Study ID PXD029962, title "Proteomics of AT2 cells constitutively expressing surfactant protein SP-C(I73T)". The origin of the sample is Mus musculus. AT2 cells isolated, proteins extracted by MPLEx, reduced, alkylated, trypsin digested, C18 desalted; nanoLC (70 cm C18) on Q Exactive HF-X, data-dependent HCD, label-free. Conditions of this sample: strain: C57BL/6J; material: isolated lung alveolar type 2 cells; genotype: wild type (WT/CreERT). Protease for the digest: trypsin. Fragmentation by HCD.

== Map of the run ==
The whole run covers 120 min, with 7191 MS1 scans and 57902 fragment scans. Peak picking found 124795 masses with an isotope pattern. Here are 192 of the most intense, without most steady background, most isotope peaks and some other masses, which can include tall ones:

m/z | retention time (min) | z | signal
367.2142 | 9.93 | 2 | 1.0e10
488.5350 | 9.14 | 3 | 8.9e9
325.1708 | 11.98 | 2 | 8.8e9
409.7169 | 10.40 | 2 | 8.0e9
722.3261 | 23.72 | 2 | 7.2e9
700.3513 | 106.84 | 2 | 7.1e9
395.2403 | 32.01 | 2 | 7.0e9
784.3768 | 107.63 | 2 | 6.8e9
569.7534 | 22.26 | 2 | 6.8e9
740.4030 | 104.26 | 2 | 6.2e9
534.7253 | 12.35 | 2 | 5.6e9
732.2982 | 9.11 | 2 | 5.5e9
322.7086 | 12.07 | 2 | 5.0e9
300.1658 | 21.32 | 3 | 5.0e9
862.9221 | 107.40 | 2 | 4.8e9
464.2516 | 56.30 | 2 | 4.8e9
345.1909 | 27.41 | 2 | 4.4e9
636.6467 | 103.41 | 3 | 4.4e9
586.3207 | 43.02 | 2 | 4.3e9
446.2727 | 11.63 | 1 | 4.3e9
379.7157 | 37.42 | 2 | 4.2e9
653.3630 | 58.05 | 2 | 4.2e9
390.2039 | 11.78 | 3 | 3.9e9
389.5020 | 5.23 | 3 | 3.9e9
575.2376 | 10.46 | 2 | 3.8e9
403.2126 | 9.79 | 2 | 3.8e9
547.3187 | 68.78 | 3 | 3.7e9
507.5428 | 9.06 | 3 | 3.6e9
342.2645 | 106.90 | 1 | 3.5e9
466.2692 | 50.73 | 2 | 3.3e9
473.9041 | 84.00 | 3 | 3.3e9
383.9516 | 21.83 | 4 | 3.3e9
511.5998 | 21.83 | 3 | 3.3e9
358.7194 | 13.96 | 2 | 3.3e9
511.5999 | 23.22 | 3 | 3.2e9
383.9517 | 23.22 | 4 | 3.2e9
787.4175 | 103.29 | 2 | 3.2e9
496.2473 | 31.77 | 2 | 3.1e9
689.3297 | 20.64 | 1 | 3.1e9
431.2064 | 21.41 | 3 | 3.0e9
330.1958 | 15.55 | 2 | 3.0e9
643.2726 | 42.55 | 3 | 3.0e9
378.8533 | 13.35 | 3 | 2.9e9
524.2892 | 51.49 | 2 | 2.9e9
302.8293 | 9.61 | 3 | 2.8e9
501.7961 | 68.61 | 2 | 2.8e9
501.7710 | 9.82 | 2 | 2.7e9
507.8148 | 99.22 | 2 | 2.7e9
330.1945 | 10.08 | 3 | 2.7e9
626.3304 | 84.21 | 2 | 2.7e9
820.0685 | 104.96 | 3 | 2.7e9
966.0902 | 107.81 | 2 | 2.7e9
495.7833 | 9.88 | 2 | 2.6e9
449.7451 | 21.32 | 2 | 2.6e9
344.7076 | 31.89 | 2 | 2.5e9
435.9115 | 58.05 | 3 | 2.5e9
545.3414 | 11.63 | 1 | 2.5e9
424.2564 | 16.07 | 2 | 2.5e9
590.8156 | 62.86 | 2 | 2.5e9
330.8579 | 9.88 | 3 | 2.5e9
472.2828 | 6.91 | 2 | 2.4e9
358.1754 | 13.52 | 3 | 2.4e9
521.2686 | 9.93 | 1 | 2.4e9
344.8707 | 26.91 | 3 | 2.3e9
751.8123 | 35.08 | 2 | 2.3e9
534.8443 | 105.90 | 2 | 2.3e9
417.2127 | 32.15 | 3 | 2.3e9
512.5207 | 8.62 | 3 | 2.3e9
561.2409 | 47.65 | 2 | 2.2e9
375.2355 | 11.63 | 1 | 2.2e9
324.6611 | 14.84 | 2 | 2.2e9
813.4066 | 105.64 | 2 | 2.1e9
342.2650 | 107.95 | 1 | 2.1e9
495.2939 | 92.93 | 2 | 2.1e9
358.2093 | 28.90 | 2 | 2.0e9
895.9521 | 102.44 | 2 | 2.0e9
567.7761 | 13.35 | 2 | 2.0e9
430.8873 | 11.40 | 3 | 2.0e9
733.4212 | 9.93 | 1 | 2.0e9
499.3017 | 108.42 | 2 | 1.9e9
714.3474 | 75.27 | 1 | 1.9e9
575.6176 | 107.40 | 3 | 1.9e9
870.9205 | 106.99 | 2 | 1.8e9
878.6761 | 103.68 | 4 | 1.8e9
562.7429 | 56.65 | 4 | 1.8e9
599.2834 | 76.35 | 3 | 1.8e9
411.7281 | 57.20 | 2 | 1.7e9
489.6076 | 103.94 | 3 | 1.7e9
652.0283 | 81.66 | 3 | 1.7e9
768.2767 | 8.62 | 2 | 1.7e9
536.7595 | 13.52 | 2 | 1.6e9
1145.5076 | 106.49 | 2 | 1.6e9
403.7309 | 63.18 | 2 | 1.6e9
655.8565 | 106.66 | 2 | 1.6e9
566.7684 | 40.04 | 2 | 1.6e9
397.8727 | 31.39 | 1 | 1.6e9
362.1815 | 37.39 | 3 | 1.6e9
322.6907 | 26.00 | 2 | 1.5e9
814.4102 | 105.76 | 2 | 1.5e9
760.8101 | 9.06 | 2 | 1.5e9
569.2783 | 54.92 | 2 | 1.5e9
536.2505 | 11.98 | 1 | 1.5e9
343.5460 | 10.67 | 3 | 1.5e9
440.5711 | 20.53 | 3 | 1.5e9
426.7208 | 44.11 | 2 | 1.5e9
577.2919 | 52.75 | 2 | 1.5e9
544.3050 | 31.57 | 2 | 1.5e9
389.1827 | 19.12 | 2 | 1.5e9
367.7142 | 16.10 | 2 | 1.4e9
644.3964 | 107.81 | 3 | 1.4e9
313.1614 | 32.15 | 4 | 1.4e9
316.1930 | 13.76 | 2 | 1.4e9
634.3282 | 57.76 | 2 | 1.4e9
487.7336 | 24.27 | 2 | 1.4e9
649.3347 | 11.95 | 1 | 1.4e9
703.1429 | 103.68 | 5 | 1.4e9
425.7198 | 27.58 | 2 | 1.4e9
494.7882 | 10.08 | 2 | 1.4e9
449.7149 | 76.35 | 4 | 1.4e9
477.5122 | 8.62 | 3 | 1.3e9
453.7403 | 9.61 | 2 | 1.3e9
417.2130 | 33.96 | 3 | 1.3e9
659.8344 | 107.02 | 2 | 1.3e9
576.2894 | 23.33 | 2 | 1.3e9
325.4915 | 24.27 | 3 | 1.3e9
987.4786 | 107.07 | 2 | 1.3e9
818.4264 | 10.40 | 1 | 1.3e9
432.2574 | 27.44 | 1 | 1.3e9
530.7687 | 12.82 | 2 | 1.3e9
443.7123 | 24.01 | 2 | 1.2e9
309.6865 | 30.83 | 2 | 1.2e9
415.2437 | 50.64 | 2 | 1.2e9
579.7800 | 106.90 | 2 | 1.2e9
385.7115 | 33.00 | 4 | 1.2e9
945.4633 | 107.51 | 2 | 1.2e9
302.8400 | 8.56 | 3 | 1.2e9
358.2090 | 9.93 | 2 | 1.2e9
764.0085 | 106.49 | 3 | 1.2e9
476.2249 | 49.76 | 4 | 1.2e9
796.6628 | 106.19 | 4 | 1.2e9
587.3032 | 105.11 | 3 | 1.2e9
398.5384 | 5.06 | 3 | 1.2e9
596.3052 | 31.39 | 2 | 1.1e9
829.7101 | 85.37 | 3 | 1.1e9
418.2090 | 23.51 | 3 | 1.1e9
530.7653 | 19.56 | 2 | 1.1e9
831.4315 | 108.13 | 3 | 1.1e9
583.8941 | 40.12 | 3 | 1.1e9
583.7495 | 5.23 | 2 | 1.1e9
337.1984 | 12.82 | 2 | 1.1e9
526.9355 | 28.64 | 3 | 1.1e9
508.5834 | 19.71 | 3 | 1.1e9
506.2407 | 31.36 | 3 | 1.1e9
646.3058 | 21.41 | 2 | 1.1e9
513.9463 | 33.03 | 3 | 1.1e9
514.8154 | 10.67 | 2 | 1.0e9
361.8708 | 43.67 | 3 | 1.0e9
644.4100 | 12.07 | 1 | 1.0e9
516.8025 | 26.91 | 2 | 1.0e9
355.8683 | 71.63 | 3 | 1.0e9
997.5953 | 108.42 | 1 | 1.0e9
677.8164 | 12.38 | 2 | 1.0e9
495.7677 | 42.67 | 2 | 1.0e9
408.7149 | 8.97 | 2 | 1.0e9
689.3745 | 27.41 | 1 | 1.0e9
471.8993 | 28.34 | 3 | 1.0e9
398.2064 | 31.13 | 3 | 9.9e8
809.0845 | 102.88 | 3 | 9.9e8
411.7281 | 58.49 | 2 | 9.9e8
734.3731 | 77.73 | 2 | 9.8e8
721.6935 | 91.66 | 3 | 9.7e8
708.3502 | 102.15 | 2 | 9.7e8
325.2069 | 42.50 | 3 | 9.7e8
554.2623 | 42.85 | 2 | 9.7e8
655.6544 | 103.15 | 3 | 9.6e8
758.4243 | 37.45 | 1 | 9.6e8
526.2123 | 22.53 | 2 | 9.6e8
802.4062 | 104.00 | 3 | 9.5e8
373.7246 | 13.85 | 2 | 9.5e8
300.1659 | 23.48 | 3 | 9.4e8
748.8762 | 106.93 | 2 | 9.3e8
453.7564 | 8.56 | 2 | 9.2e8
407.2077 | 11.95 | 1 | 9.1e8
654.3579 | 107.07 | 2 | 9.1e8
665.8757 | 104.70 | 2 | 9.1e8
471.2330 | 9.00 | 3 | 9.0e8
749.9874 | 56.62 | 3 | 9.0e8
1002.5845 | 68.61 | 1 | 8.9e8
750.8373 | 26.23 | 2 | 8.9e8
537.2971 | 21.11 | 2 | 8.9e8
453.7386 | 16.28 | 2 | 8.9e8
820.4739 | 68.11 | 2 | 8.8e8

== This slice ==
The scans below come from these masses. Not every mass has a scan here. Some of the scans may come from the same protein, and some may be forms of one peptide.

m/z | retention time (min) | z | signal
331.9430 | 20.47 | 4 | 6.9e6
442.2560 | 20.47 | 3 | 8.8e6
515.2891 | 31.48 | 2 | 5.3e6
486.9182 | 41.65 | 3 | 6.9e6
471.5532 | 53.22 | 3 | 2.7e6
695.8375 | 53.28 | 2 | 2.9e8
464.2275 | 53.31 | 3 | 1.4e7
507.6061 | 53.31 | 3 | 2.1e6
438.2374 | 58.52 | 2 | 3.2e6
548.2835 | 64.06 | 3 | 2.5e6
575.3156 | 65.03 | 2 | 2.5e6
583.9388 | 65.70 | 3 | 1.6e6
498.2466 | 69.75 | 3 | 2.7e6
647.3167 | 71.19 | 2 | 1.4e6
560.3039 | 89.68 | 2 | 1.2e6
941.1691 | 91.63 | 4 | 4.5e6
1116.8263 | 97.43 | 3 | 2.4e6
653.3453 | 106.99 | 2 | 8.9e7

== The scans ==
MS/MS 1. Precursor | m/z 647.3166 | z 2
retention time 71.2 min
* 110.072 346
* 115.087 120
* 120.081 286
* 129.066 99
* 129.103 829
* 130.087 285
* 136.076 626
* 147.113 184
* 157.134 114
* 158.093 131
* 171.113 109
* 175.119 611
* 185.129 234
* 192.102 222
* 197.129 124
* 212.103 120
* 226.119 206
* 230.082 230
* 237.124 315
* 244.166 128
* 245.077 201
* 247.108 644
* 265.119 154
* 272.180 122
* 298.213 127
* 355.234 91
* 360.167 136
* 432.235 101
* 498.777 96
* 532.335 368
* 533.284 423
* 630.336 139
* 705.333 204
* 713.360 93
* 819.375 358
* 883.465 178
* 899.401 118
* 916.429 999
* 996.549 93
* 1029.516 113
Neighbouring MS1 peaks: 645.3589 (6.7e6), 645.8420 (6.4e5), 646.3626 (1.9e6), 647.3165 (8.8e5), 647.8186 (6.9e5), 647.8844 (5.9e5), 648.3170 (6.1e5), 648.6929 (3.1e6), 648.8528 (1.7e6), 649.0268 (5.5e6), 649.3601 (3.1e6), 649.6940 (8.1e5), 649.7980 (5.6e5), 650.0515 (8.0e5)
Peak labels:
175.119 y1 +R
432.235 y3 +AW
533.284 y4 +T
705.333 y6 +GD
819.375 y7 +N
916.429 y8 +P
1029.516 y9 +L
265.119 b2 +YT
158.093 y1-NH3
899.401 y8-NH3
247.108 b2-H2O
237.124 a2
212.103 internal PN
136.076 immonium Y
Assignment: YTLPNGDTAWR - 99%
Protein: von Willebrand factor A domain-containing protein 8 (Vwa8, Q8CC88)

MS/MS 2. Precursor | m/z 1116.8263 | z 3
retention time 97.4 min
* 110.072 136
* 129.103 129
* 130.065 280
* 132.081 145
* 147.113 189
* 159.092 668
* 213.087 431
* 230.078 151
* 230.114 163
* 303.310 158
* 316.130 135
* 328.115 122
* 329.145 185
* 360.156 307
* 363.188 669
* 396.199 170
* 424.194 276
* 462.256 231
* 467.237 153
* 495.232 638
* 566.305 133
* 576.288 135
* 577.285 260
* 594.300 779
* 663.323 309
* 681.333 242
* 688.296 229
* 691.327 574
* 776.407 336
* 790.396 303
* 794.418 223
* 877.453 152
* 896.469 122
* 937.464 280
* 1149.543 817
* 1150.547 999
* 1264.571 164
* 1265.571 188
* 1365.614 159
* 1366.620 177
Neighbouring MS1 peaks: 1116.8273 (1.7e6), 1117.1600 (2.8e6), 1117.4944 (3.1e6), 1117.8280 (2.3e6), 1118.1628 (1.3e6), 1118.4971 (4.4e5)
Peak labels:
147.113 y1 +K
363.188 y3 +SE
462.256 y4 +V
577.285 y5 +D
691.327 y6 +N
790.396 y7 +V
937.464 y8 +F
1149.543 y10 +PD
1264.571 y11 +D
1365.614 y12 +T
230.114 b3 +ASA
424.194 b5 +GH
495.232 b6 +A
594.300 b7 +V
681.333 b8 +S
794.418 b9 +I
129.103 y1-H2O
576.288 b7-H2O
663.323 b8-H2O
776.407 b9-H2O
877.453 b10-H2O
396.199 a5
467.237 a6
566.305 a7
213.087 internal DP
230.078 internal ND
316.130 internal WE
328.115 internal DPD
329.145 internal VND
360.156 internal PDF
688.296 internal PDFVND
110.072 immonium H
159.092 immonium W
1150.547 y10 M+1
1265.571 y11 M+1
1366.620 y12 M+1
Assignment: ASAGHAVSITQDDGGADDWETDPDFVNDVSEK - 99%
Protein: Src substrate cortactin (Cttn, Q60598)

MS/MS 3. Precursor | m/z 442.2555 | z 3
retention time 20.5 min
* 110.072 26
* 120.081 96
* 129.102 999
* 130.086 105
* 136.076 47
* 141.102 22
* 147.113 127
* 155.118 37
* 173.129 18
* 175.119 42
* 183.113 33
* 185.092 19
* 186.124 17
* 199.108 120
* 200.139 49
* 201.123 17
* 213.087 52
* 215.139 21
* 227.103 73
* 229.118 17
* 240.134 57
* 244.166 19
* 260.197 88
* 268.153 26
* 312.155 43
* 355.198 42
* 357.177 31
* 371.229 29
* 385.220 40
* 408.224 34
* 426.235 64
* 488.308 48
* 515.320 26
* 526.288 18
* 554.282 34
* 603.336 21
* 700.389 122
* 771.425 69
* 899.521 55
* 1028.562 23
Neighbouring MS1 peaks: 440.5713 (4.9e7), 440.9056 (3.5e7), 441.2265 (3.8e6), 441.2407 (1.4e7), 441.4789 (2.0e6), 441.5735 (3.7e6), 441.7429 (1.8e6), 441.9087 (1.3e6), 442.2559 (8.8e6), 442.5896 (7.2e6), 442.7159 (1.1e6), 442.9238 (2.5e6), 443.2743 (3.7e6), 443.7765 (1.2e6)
Peak labels:
147.113 y1 +K
260.197 y2 +L
488.308 y4 +VE
603.336 y5 +D
700.389 y6 +P
771.425 y7 +A
899.521 y8 +K
1028.562 y9 +E
200.139 b2 +AK
426.235 b4 +PE
129.102 y1-H2O
130.086 y1-NH3
371.229 y3-H2O
183.113 b2-NH3
408.224 b4-H2O
312.155 internal PDV
355.198 internal KPE
554.282 internal PDVEL
Assignment: AKPEKAPDVELK - 99%
Protein: Deoxynucleoside triphosphate triphosphohydrolase SAMHD1 (Samhd1, Q60710)

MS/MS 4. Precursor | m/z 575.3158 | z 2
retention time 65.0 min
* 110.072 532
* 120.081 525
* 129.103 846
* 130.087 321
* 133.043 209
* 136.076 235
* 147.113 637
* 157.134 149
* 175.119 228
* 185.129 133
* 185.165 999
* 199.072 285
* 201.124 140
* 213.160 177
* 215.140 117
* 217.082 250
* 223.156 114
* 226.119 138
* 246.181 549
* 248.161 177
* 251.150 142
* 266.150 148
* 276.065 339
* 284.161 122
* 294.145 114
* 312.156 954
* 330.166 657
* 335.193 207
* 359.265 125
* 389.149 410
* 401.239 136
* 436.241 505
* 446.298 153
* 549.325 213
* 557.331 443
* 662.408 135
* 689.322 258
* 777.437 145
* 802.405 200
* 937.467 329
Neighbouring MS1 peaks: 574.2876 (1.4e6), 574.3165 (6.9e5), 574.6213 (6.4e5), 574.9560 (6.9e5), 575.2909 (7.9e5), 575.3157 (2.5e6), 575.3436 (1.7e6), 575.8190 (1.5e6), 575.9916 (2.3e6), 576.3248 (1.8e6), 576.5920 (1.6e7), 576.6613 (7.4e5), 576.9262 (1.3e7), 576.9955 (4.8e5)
Peak labels:
147.113 y1 +K
248.161 y2 +T
335.193 y3 +S
436.241 y4 +T
549.325 y5 +I
662.408 y6 +L
777.437 y7 +D
937.467 y8 +C(+57.02)
213.160 b2 +LV
129.103 y1-H2O
130.087 y1-NH3
185.165 a2
389.149 internal C(+57.02)DL
133.043 immonium C(cam)
Assignment: LVC(+57.02)DLITSTK - 99%
Protein: Inositol 1,4,5-trisphosphate-gated calcium channel ITPR3 (Itpr3, P70227)

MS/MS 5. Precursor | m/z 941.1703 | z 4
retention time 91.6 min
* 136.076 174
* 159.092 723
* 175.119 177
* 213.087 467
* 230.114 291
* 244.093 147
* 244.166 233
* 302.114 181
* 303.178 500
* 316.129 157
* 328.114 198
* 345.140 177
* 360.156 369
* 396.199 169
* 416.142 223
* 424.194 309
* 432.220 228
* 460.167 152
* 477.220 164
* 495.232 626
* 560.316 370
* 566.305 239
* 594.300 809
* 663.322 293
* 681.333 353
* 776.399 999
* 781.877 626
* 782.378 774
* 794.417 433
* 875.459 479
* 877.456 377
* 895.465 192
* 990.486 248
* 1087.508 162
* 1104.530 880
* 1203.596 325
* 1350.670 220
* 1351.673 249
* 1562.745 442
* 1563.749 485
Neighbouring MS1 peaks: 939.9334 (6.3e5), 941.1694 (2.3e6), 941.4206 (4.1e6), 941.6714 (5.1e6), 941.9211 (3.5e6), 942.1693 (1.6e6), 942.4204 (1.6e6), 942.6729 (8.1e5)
Relative to scan 2, the neutral mass is about 413.20 Da heavier. Shared peaks include scan 2's b3, b5, b6, b7, b8 and b9. Moved by the same mass: scan 2's y1 to 560.316 (y4 here), y4 to 875.459 (y7 here), y5 to 990.486 (y8 here), y6 to 1104.530 (y9 here), y7 to 1203.596 (y10 here).
Peak labels:
175.119 y1 +R
303.178 y2 +Q
432.220 y3 +E
560.316 y4 +K
875.459 y7 +VSE
990.486 y8 +D
1104.530 y9 +N
1203.596 y10 +V
1350.670 y11 +F
1562.745 y13 +PD
781.877 y13^2+
230.114 b3 +ASA
424.194 b5 +GH
495.232 b6 +A
594.300 b7 +V
681.333 b8 +S
794.417 b9 +I
895.465 b10 +T
1087.508 y9-NH3
477.220 b6-H2O
663.322 b8-H2O
877.456 b10-H2O
396.199 a5
566.305 a7
213.087 internal DP
244.093 internal QD
302.114 internal DW
316.129 internal WE
328.114 internal DPD
345.140 internal TQD
360.156 internal PDF
416.142 internal QDDG
460.167 internal TQDD
159.092 immonium W
782.378 y13^2+ M+1
1351.673 y11 M+1
1563.749 y13 M+1
Assignment: ASAGHAVSITQDDGGADDWETDPDFVNDVSEKEQR - 99%
Protein: Src substrate cortactin (Cttn, Q60598)

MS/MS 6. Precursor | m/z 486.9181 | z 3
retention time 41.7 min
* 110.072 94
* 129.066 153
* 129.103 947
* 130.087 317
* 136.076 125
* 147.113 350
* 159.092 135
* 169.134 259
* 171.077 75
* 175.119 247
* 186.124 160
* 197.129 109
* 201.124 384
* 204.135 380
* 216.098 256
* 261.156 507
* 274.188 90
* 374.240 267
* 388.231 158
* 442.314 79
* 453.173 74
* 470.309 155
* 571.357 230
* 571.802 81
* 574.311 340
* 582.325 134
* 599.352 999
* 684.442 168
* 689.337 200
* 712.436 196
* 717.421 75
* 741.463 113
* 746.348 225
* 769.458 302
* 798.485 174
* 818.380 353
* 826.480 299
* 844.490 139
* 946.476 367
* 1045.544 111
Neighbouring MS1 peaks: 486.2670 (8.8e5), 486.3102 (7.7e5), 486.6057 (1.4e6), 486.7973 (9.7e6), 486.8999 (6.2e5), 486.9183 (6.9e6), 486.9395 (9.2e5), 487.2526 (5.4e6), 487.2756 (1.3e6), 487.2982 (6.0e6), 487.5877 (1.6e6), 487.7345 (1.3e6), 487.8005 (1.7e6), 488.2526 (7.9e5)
Peak labels:
175.119 y1 +R
274.188 y2 +V
388.231 y3 +N
574.311 y4 +W
689.337 y5 +D
818.380 y6 +E
946.476 y7 +K
1045.544 y8 +V
571.802 y9^2+ +P
216.098 b2 +TN
159.092 immonium W
Assignment: TNTPVKEDWNVR - 99%
Protein: General transcription factor II-I (Gtf2i, Q9ESZ8)

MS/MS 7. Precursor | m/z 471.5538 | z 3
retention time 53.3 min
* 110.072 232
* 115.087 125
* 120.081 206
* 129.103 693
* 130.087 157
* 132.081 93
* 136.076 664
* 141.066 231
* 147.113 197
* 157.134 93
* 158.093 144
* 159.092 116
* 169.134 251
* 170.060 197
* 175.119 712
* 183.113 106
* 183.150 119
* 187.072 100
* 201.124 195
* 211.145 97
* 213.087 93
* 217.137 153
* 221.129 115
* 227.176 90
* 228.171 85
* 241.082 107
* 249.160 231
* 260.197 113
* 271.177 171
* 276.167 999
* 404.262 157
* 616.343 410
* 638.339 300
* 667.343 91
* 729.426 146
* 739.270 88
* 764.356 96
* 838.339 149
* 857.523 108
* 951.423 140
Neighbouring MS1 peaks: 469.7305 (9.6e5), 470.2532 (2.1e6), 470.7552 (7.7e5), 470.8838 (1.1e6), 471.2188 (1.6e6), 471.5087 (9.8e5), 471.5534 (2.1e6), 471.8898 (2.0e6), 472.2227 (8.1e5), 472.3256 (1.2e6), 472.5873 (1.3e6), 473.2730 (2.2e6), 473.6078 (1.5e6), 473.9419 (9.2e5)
Peak labels:
175.119 y1 +R
276.167 y2 +T
187.072 b2 +AD
158.093 y1-NH3
Assignment: ADIVENQVMDTR, carrying a sodium ion in place of a proton (+21.982 Da) at an undetermined site - 25%
Protein: Glutathione S-transferase Mu 1 (Gstm1, P10649), if the peptide is right

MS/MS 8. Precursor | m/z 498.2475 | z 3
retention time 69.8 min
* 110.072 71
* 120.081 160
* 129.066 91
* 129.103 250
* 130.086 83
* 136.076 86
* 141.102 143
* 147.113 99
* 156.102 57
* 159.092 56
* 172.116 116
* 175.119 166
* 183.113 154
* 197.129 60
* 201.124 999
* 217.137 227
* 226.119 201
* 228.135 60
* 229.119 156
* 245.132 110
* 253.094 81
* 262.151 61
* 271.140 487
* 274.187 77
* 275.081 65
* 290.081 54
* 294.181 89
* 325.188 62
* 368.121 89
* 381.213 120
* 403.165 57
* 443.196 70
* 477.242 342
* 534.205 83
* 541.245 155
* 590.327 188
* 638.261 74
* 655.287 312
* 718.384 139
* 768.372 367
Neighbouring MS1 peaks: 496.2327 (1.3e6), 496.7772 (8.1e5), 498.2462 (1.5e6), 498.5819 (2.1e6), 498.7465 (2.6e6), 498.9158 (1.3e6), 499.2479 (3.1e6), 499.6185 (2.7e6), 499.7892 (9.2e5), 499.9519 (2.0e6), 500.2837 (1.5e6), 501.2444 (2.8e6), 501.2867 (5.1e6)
Peak labels:
175.119 y1 +R
262.151 y2 +S
477.242 y4 +SQ
590.327 y5 +L
718.384 y6 +Q
245.132 b2 +MI
534.205 b4 +EC(+57.02)
217.137 a2
403.165 internal IEC(+57.02)
Assignment: MIEC(+57.02)IQQLSQSR - 99%
Protein: Deoxynucleoside triphosphate triphosphohydrolase SAMHD1 (Samhd1, Q60710)
Probable second peptide in the scan: DLLNC(+57.02)SFK [z=2] - y1 147.113, b2 229.119, y2 294.181, y3 381.213, y4 541.245, y5 655.287, y6 768.372

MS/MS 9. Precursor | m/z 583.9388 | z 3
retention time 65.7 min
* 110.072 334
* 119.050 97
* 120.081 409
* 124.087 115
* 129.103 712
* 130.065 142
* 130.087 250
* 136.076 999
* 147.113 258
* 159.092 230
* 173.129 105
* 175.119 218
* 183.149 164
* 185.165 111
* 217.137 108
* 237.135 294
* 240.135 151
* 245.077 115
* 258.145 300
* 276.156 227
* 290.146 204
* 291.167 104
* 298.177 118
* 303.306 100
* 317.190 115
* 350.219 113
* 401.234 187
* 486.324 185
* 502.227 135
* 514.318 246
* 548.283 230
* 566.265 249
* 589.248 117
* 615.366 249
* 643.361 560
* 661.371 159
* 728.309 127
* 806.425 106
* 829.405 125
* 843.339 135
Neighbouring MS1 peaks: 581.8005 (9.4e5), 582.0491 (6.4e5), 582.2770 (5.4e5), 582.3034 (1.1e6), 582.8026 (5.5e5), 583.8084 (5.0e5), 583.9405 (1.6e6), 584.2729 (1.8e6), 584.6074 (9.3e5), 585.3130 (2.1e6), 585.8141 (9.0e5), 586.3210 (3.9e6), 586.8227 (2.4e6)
Peak labels:
147.113 y1 +K
276.156 y2 +E
728.309 y6
843.339 y7 +D
401.234 b3 +RML
514.318 b4 +L
643.361 b5 +E
806.425 b6 +Y
129.103 y1-H2O
130.087 y1-NH3
258.145 y2-H2O
486.324 a4
615.366 a5
136.076 immonium Y
Assignment: RMLLEYTDSSYDEK - 99%
Protein: Glutathione S-transferase Mu 1 (Gstm1, P10649)

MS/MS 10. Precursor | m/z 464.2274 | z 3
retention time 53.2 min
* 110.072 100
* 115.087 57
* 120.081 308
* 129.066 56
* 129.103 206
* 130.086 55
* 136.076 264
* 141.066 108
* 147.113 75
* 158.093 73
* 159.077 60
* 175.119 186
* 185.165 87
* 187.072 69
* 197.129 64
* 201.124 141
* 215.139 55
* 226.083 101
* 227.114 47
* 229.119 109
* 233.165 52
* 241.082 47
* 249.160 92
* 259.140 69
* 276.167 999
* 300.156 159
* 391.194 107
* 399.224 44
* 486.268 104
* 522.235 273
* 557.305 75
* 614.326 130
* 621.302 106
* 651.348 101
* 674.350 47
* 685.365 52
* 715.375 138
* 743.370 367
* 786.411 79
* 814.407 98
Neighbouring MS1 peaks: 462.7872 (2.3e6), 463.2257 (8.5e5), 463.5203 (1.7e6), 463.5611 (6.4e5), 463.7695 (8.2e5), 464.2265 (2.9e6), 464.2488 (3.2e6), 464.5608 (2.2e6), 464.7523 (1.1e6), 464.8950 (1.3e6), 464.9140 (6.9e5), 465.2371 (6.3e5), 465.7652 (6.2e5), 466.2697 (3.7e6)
Peak labels:
175.119 y1 +R
276.167 y2 +T
391.194 y3 +D
522.235 y4 +M
621.302 y5 +V
187.072 b2 +AD
300.156 b3 +I
399.224 b4 +V
158.093 y1-NH3
259.140 y2-NH3
159.077 a2
201.124 internal DI-CO
229.119 internal DI
Assignment: ADIVENQVMDTR - 99%
Protein: Glutathione S-transferase Mu 1 (Gstm1, P10649)

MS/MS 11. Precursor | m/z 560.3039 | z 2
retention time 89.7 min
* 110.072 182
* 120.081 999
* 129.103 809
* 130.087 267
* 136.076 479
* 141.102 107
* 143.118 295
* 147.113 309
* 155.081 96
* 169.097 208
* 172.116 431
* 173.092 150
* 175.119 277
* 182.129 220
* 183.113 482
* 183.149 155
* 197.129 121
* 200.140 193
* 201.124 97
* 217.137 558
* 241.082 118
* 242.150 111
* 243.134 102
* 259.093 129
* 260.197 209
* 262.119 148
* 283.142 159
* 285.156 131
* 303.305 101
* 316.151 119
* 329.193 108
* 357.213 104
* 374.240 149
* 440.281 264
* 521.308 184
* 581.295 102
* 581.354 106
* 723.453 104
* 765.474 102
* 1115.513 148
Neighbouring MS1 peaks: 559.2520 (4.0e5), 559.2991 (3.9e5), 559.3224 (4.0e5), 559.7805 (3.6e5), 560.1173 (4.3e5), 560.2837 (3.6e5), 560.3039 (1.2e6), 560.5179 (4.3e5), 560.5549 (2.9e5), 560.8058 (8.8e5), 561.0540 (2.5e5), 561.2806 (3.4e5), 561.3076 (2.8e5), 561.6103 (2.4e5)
Peak labels:
147.113 y1 +K
260.197 y2 +L
374.240 y3 +N
521.308 y4 +F
129.103 y1-H2O
130.087 y1-NH3
357.213 y3-NH3
581.295 b5-H2O
200.140 a2
120.081 immonium F
Assignment: QVEEIFNLK - 75%
Protein: General transcription factor II-I (Gtf2i, Q9ESZ8), if the peptide is right

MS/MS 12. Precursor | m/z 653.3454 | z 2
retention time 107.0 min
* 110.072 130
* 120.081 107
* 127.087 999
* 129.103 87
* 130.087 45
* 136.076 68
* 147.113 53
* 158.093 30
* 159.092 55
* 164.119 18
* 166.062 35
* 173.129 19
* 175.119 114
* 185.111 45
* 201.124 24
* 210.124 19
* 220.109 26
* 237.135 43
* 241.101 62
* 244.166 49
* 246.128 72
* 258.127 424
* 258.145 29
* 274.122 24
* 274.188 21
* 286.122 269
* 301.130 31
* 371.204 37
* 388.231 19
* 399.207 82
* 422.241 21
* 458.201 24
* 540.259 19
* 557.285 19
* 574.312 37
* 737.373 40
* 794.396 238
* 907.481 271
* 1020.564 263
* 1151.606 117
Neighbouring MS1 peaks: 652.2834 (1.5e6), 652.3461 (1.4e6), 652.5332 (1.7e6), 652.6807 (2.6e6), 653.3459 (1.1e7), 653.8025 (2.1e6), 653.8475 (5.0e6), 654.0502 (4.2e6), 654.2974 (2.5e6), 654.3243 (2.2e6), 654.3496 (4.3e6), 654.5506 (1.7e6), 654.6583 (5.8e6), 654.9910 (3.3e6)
Peak labels:
175.119 y1 +R
274.188 y2 +V
388.231 y3 +N
574.312 y4 +W
737.373 y5 +Y
794.396 y6 +G
907.481 y7 +L
1020.564 y8 +I
1151.606 y9 +M
286.122 b2 +(+57.02)-PM
399.207 b3 +I
158.093 y1-NH3
557.285 y4-NH3
127.087 a1
258.127 a2
301.130 internal WN
136.076 immonium Y
159.092 immonium W
Assignment: (+57.02)-PMILGYWNVR - 85%
Protein: Glutathione S-transferase Mu 1 (Gstm1, P10649)

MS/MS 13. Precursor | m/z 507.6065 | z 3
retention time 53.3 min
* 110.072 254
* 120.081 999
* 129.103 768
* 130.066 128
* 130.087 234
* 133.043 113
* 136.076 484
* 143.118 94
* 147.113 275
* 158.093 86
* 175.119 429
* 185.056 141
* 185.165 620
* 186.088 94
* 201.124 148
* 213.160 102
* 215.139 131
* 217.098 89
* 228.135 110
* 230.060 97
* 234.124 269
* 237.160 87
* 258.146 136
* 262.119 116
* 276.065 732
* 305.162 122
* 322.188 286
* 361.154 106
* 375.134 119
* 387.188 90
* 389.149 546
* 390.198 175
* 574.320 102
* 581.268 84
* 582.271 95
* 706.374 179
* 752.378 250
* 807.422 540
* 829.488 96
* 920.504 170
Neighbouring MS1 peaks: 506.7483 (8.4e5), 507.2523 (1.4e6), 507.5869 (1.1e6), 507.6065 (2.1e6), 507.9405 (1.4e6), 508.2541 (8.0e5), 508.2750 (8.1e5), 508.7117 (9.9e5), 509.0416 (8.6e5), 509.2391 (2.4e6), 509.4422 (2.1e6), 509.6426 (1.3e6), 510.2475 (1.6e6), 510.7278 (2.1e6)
Relative to scan 4, this peptide measures about 371.18 Da heavier. The peaks in common include scan 4's b2 and y1. Moved by the same mass: scan 4's y3 to 706.374 (y6 here), y4 to 807.422 (y7 here), y5 to 920.504 (y8 here).
Peak labels:
147.113 y1 +K
390.198 y3 +NE
706.374 y6 +STK
807.422 y7 +T
920.504 y8 +I
213.160 b2 +LV
129.103 y1-H2O
130.087 y1-NH3
258.146 y2-H2O
185.165 a2
375.134 internal VC(+57.02)D
389.149 internal C(+57.02)DL
133.043 immonium C(cam)
Assignment: LVC(+57.02)DLITSTKNEK - 99%
Protein: Inositol 1,4,5-trisphosphate-gated calcium channel ITPR3 (Itpr3, P70227)

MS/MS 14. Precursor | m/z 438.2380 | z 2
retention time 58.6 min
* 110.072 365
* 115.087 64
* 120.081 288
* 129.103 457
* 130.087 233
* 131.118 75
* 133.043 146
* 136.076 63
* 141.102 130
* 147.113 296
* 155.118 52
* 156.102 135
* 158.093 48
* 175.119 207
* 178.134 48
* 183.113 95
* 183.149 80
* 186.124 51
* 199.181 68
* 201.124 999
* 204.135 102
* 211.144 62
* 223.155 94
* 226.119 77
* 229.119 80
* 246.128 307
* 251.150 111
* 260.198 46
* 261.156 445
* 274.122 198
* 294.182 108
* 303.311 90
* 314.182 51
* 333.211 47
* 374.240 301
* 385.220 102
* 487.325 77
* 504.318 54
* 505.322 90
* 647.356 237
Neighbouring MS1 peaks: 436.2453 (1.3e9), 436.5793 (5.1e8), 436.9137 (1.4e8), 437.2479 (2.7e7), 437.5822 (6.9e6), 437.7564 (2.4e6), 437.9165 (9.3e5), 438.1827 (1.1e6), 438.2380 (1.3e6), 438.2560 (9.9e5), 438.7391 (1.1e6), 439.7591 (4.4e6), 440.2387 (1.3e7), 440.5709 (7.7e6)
Peak labels:
147.113 y1 +K
204.135 y2 +G
261.156 y3 +G
374.240 y4 +I
487.325 y5 +L
647.356 y6 +C(+57.02)
229.119 b2 +DI
129.103 y1-H2O
130.087 y1-NH3
186.124 y2-H2O
201.124 a2
246.128 internal IC(+57.02)-CO
274.122 internal IC(+57.02)
133.043 immonium C(cam)
Assignment: DIC(+57.02)LIGGK - 99%
Protein: von Willebrand factor A domain-containing protein 8 (Vwa8, Q8CC88)

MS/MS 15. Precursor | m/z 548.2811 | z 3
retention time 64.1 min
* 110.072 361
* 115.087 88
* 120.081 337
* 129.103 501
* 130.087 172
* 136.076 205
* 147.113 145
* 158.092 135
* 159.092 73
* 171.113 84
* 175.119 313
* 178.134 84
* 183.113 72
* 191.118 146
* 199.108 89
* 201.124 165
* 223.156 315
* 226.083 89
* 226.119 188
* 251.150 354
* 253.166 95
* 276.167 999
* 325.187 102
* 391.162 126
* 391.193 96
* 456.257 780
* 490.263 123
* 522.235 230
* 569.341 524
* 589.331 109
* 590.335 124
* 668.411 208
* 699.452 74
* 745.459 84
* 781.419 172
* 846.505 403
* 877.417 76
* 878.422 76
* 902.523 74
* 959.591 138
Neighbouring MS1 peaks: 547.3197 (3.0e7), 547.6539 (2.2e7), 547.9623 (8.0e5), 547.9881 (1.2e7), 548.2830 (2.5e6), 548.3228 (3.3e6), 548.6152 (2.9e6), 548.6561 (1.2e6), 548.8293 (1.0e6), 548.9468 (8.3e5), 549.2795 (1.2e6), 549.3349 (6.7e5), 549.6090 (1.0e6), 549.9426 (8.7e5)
Peak labels:
175.119 y1 +R
276.167 y2 +T
391.193 y3 +D
522.235 y4 +M
456.257 b4
569.341 b5 +I
668.411 b6 +V
158.092 y1-NH3
253.166 b2-NH3
Assignment: IRADIVEN(-17.03)QVMDTR - 45% / IRADIVENQ(-17.03)VMDTR - 25%
The peaks do not settle the modification site.
Protein: Glutathione S-transferase Mu 1 (Gstm1, P10649), if the peptide is right

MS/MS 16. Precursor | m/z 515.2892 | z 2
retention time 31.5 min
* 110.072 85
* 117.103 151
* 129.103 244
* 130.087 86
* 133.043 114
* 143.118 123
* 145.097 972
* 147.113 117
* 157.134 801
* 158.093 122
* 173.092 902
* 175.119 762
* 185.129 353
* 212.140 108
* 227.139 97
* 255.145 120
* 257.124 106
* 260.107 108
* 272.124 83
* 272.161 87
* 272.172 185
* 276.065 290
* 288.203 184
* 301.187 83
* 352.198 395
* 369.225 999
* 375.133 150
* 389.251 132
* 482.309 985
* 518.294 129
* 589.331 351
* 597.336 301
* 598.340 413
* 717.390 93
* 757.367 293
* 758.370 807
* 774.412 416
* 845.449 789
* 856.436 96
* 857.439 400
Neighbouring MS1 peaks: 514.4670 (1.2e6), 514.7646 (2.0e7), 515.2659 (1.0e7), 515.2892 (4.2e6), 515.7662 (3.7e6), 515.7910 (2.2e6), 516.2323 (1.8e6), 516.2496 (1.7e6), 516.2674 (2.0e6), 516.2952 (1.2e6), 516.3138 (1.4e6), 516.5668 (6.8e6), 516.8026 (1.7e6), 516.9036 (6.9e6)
Peak labels:
175.119 y1 +R
389.251 y3 +LT
518.294 y4 +E
589.331 y5 +A
717.390 y6 +Q
774.412 y7 +G
845.449 y8 +A
185.129 b2 +AL
158.093 y1-NH3
157.134 a2
257.124 internal AGQ
Assignment: ALAGQAELTR - 99%
Protein: Cingulin (Cgn, P59242)
Probable second peptide in the scan: TAVC(+57.02)DIPPR [z=2] - b2 173.092, b3 272.161, y2 272.172, y3 369.225, y4 482.309, y5 597.336, y6 757.367, y7 856.436

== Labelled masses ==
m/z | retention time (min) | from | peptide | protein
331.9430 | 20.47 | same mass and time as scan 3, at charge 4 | AKPEKAPDVELK | Samhd1
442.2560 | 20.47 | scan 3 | AKPEKAPDVELK | Samhd1
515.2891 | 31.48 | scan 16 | ALAGQAELTR | Cgn
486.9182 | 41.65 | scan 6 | TNTPVKEDWNVR | Gtf2i
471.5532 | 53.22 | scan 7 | ADIVENQVMDTR + a sodium ion in place of a proton (+21.982 Da) (site open) (only a guess) | Gstm1, if the peptide is right
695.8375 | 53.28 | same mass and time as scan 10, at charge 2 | ADIVENQVMDTR | Gstm1
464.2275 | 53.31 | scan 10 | ADIVENQVMDTR | Gstm1
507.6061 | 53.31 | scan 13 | LVC(+57.02)DLITSTKNEK | Itpr3
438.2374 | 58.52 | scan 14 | DIC(+57.02)LIGGK | Vwa8
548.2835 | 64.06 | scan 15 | IRADIVEN(-17.03)QVMDTR (only a guess) | Gstm1, if the peptide is right
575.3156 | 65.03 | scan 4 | LVC(+57.02)DLITSTK | Itpr3
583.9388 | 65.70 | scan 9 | RMLLEYTDSSYDEK | Gstm1
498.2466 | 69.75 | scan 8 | MIEC(+57.02)IQQLSQSR | Samhd1
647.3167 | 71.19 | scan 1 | YTLPNGDTAWR | Vwa8
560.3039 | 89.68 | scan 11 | QVEEIFNLK (uncertain) | Gtf2i, if the peptide is right
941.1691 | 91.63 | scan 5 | ASAGHAVSITQDDGGADDWETDPDFVNDVSEKEQR | Cttn
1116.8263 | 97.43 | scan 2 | ASAGHAVSITQDDGGADDWETDPDFVNDVSEK | Cttn
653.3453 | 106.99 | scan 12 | (+57.02)-PMILGYWNVR | Gstm1

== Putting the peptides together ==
- Scans 1 and 14: 2 peptides of von Willebrand factor A domain-containing protein 8 (Vwa8, Q8CC88). These scans cover residues 441-448 and 486-496 of its 1905 residues.
- Scans 2 and 5: 2 peptides of Src substrate cortactin (Cttn, Q60598). These scans cover residues 4-38 of its 546 residues.
- Scans 3 and 8: 2 peptides of Deoxynucleoside triphosphate triphosphohydrolase SAMHD1 (Samhd1, Q60710). These scans cover residues 132-143 and 525-536 of its 658 residues.
- Scans 4 and 13: 2 peptides of Inositol 1,4,5-trisphosphate-gated calcium channel ITPR3 (Itpr3, P70227). These scans cover residues 1736-1748 of its 2670 residues.
- Scans 9, 10 and 12: 3 peptides of Glutathione S-transferase Mu 1 (Gstm1, P10649). These scans cover residues 2-11, 18-31 and 97-108 of its 218 residues. Scans 7 and 15 may belong here too.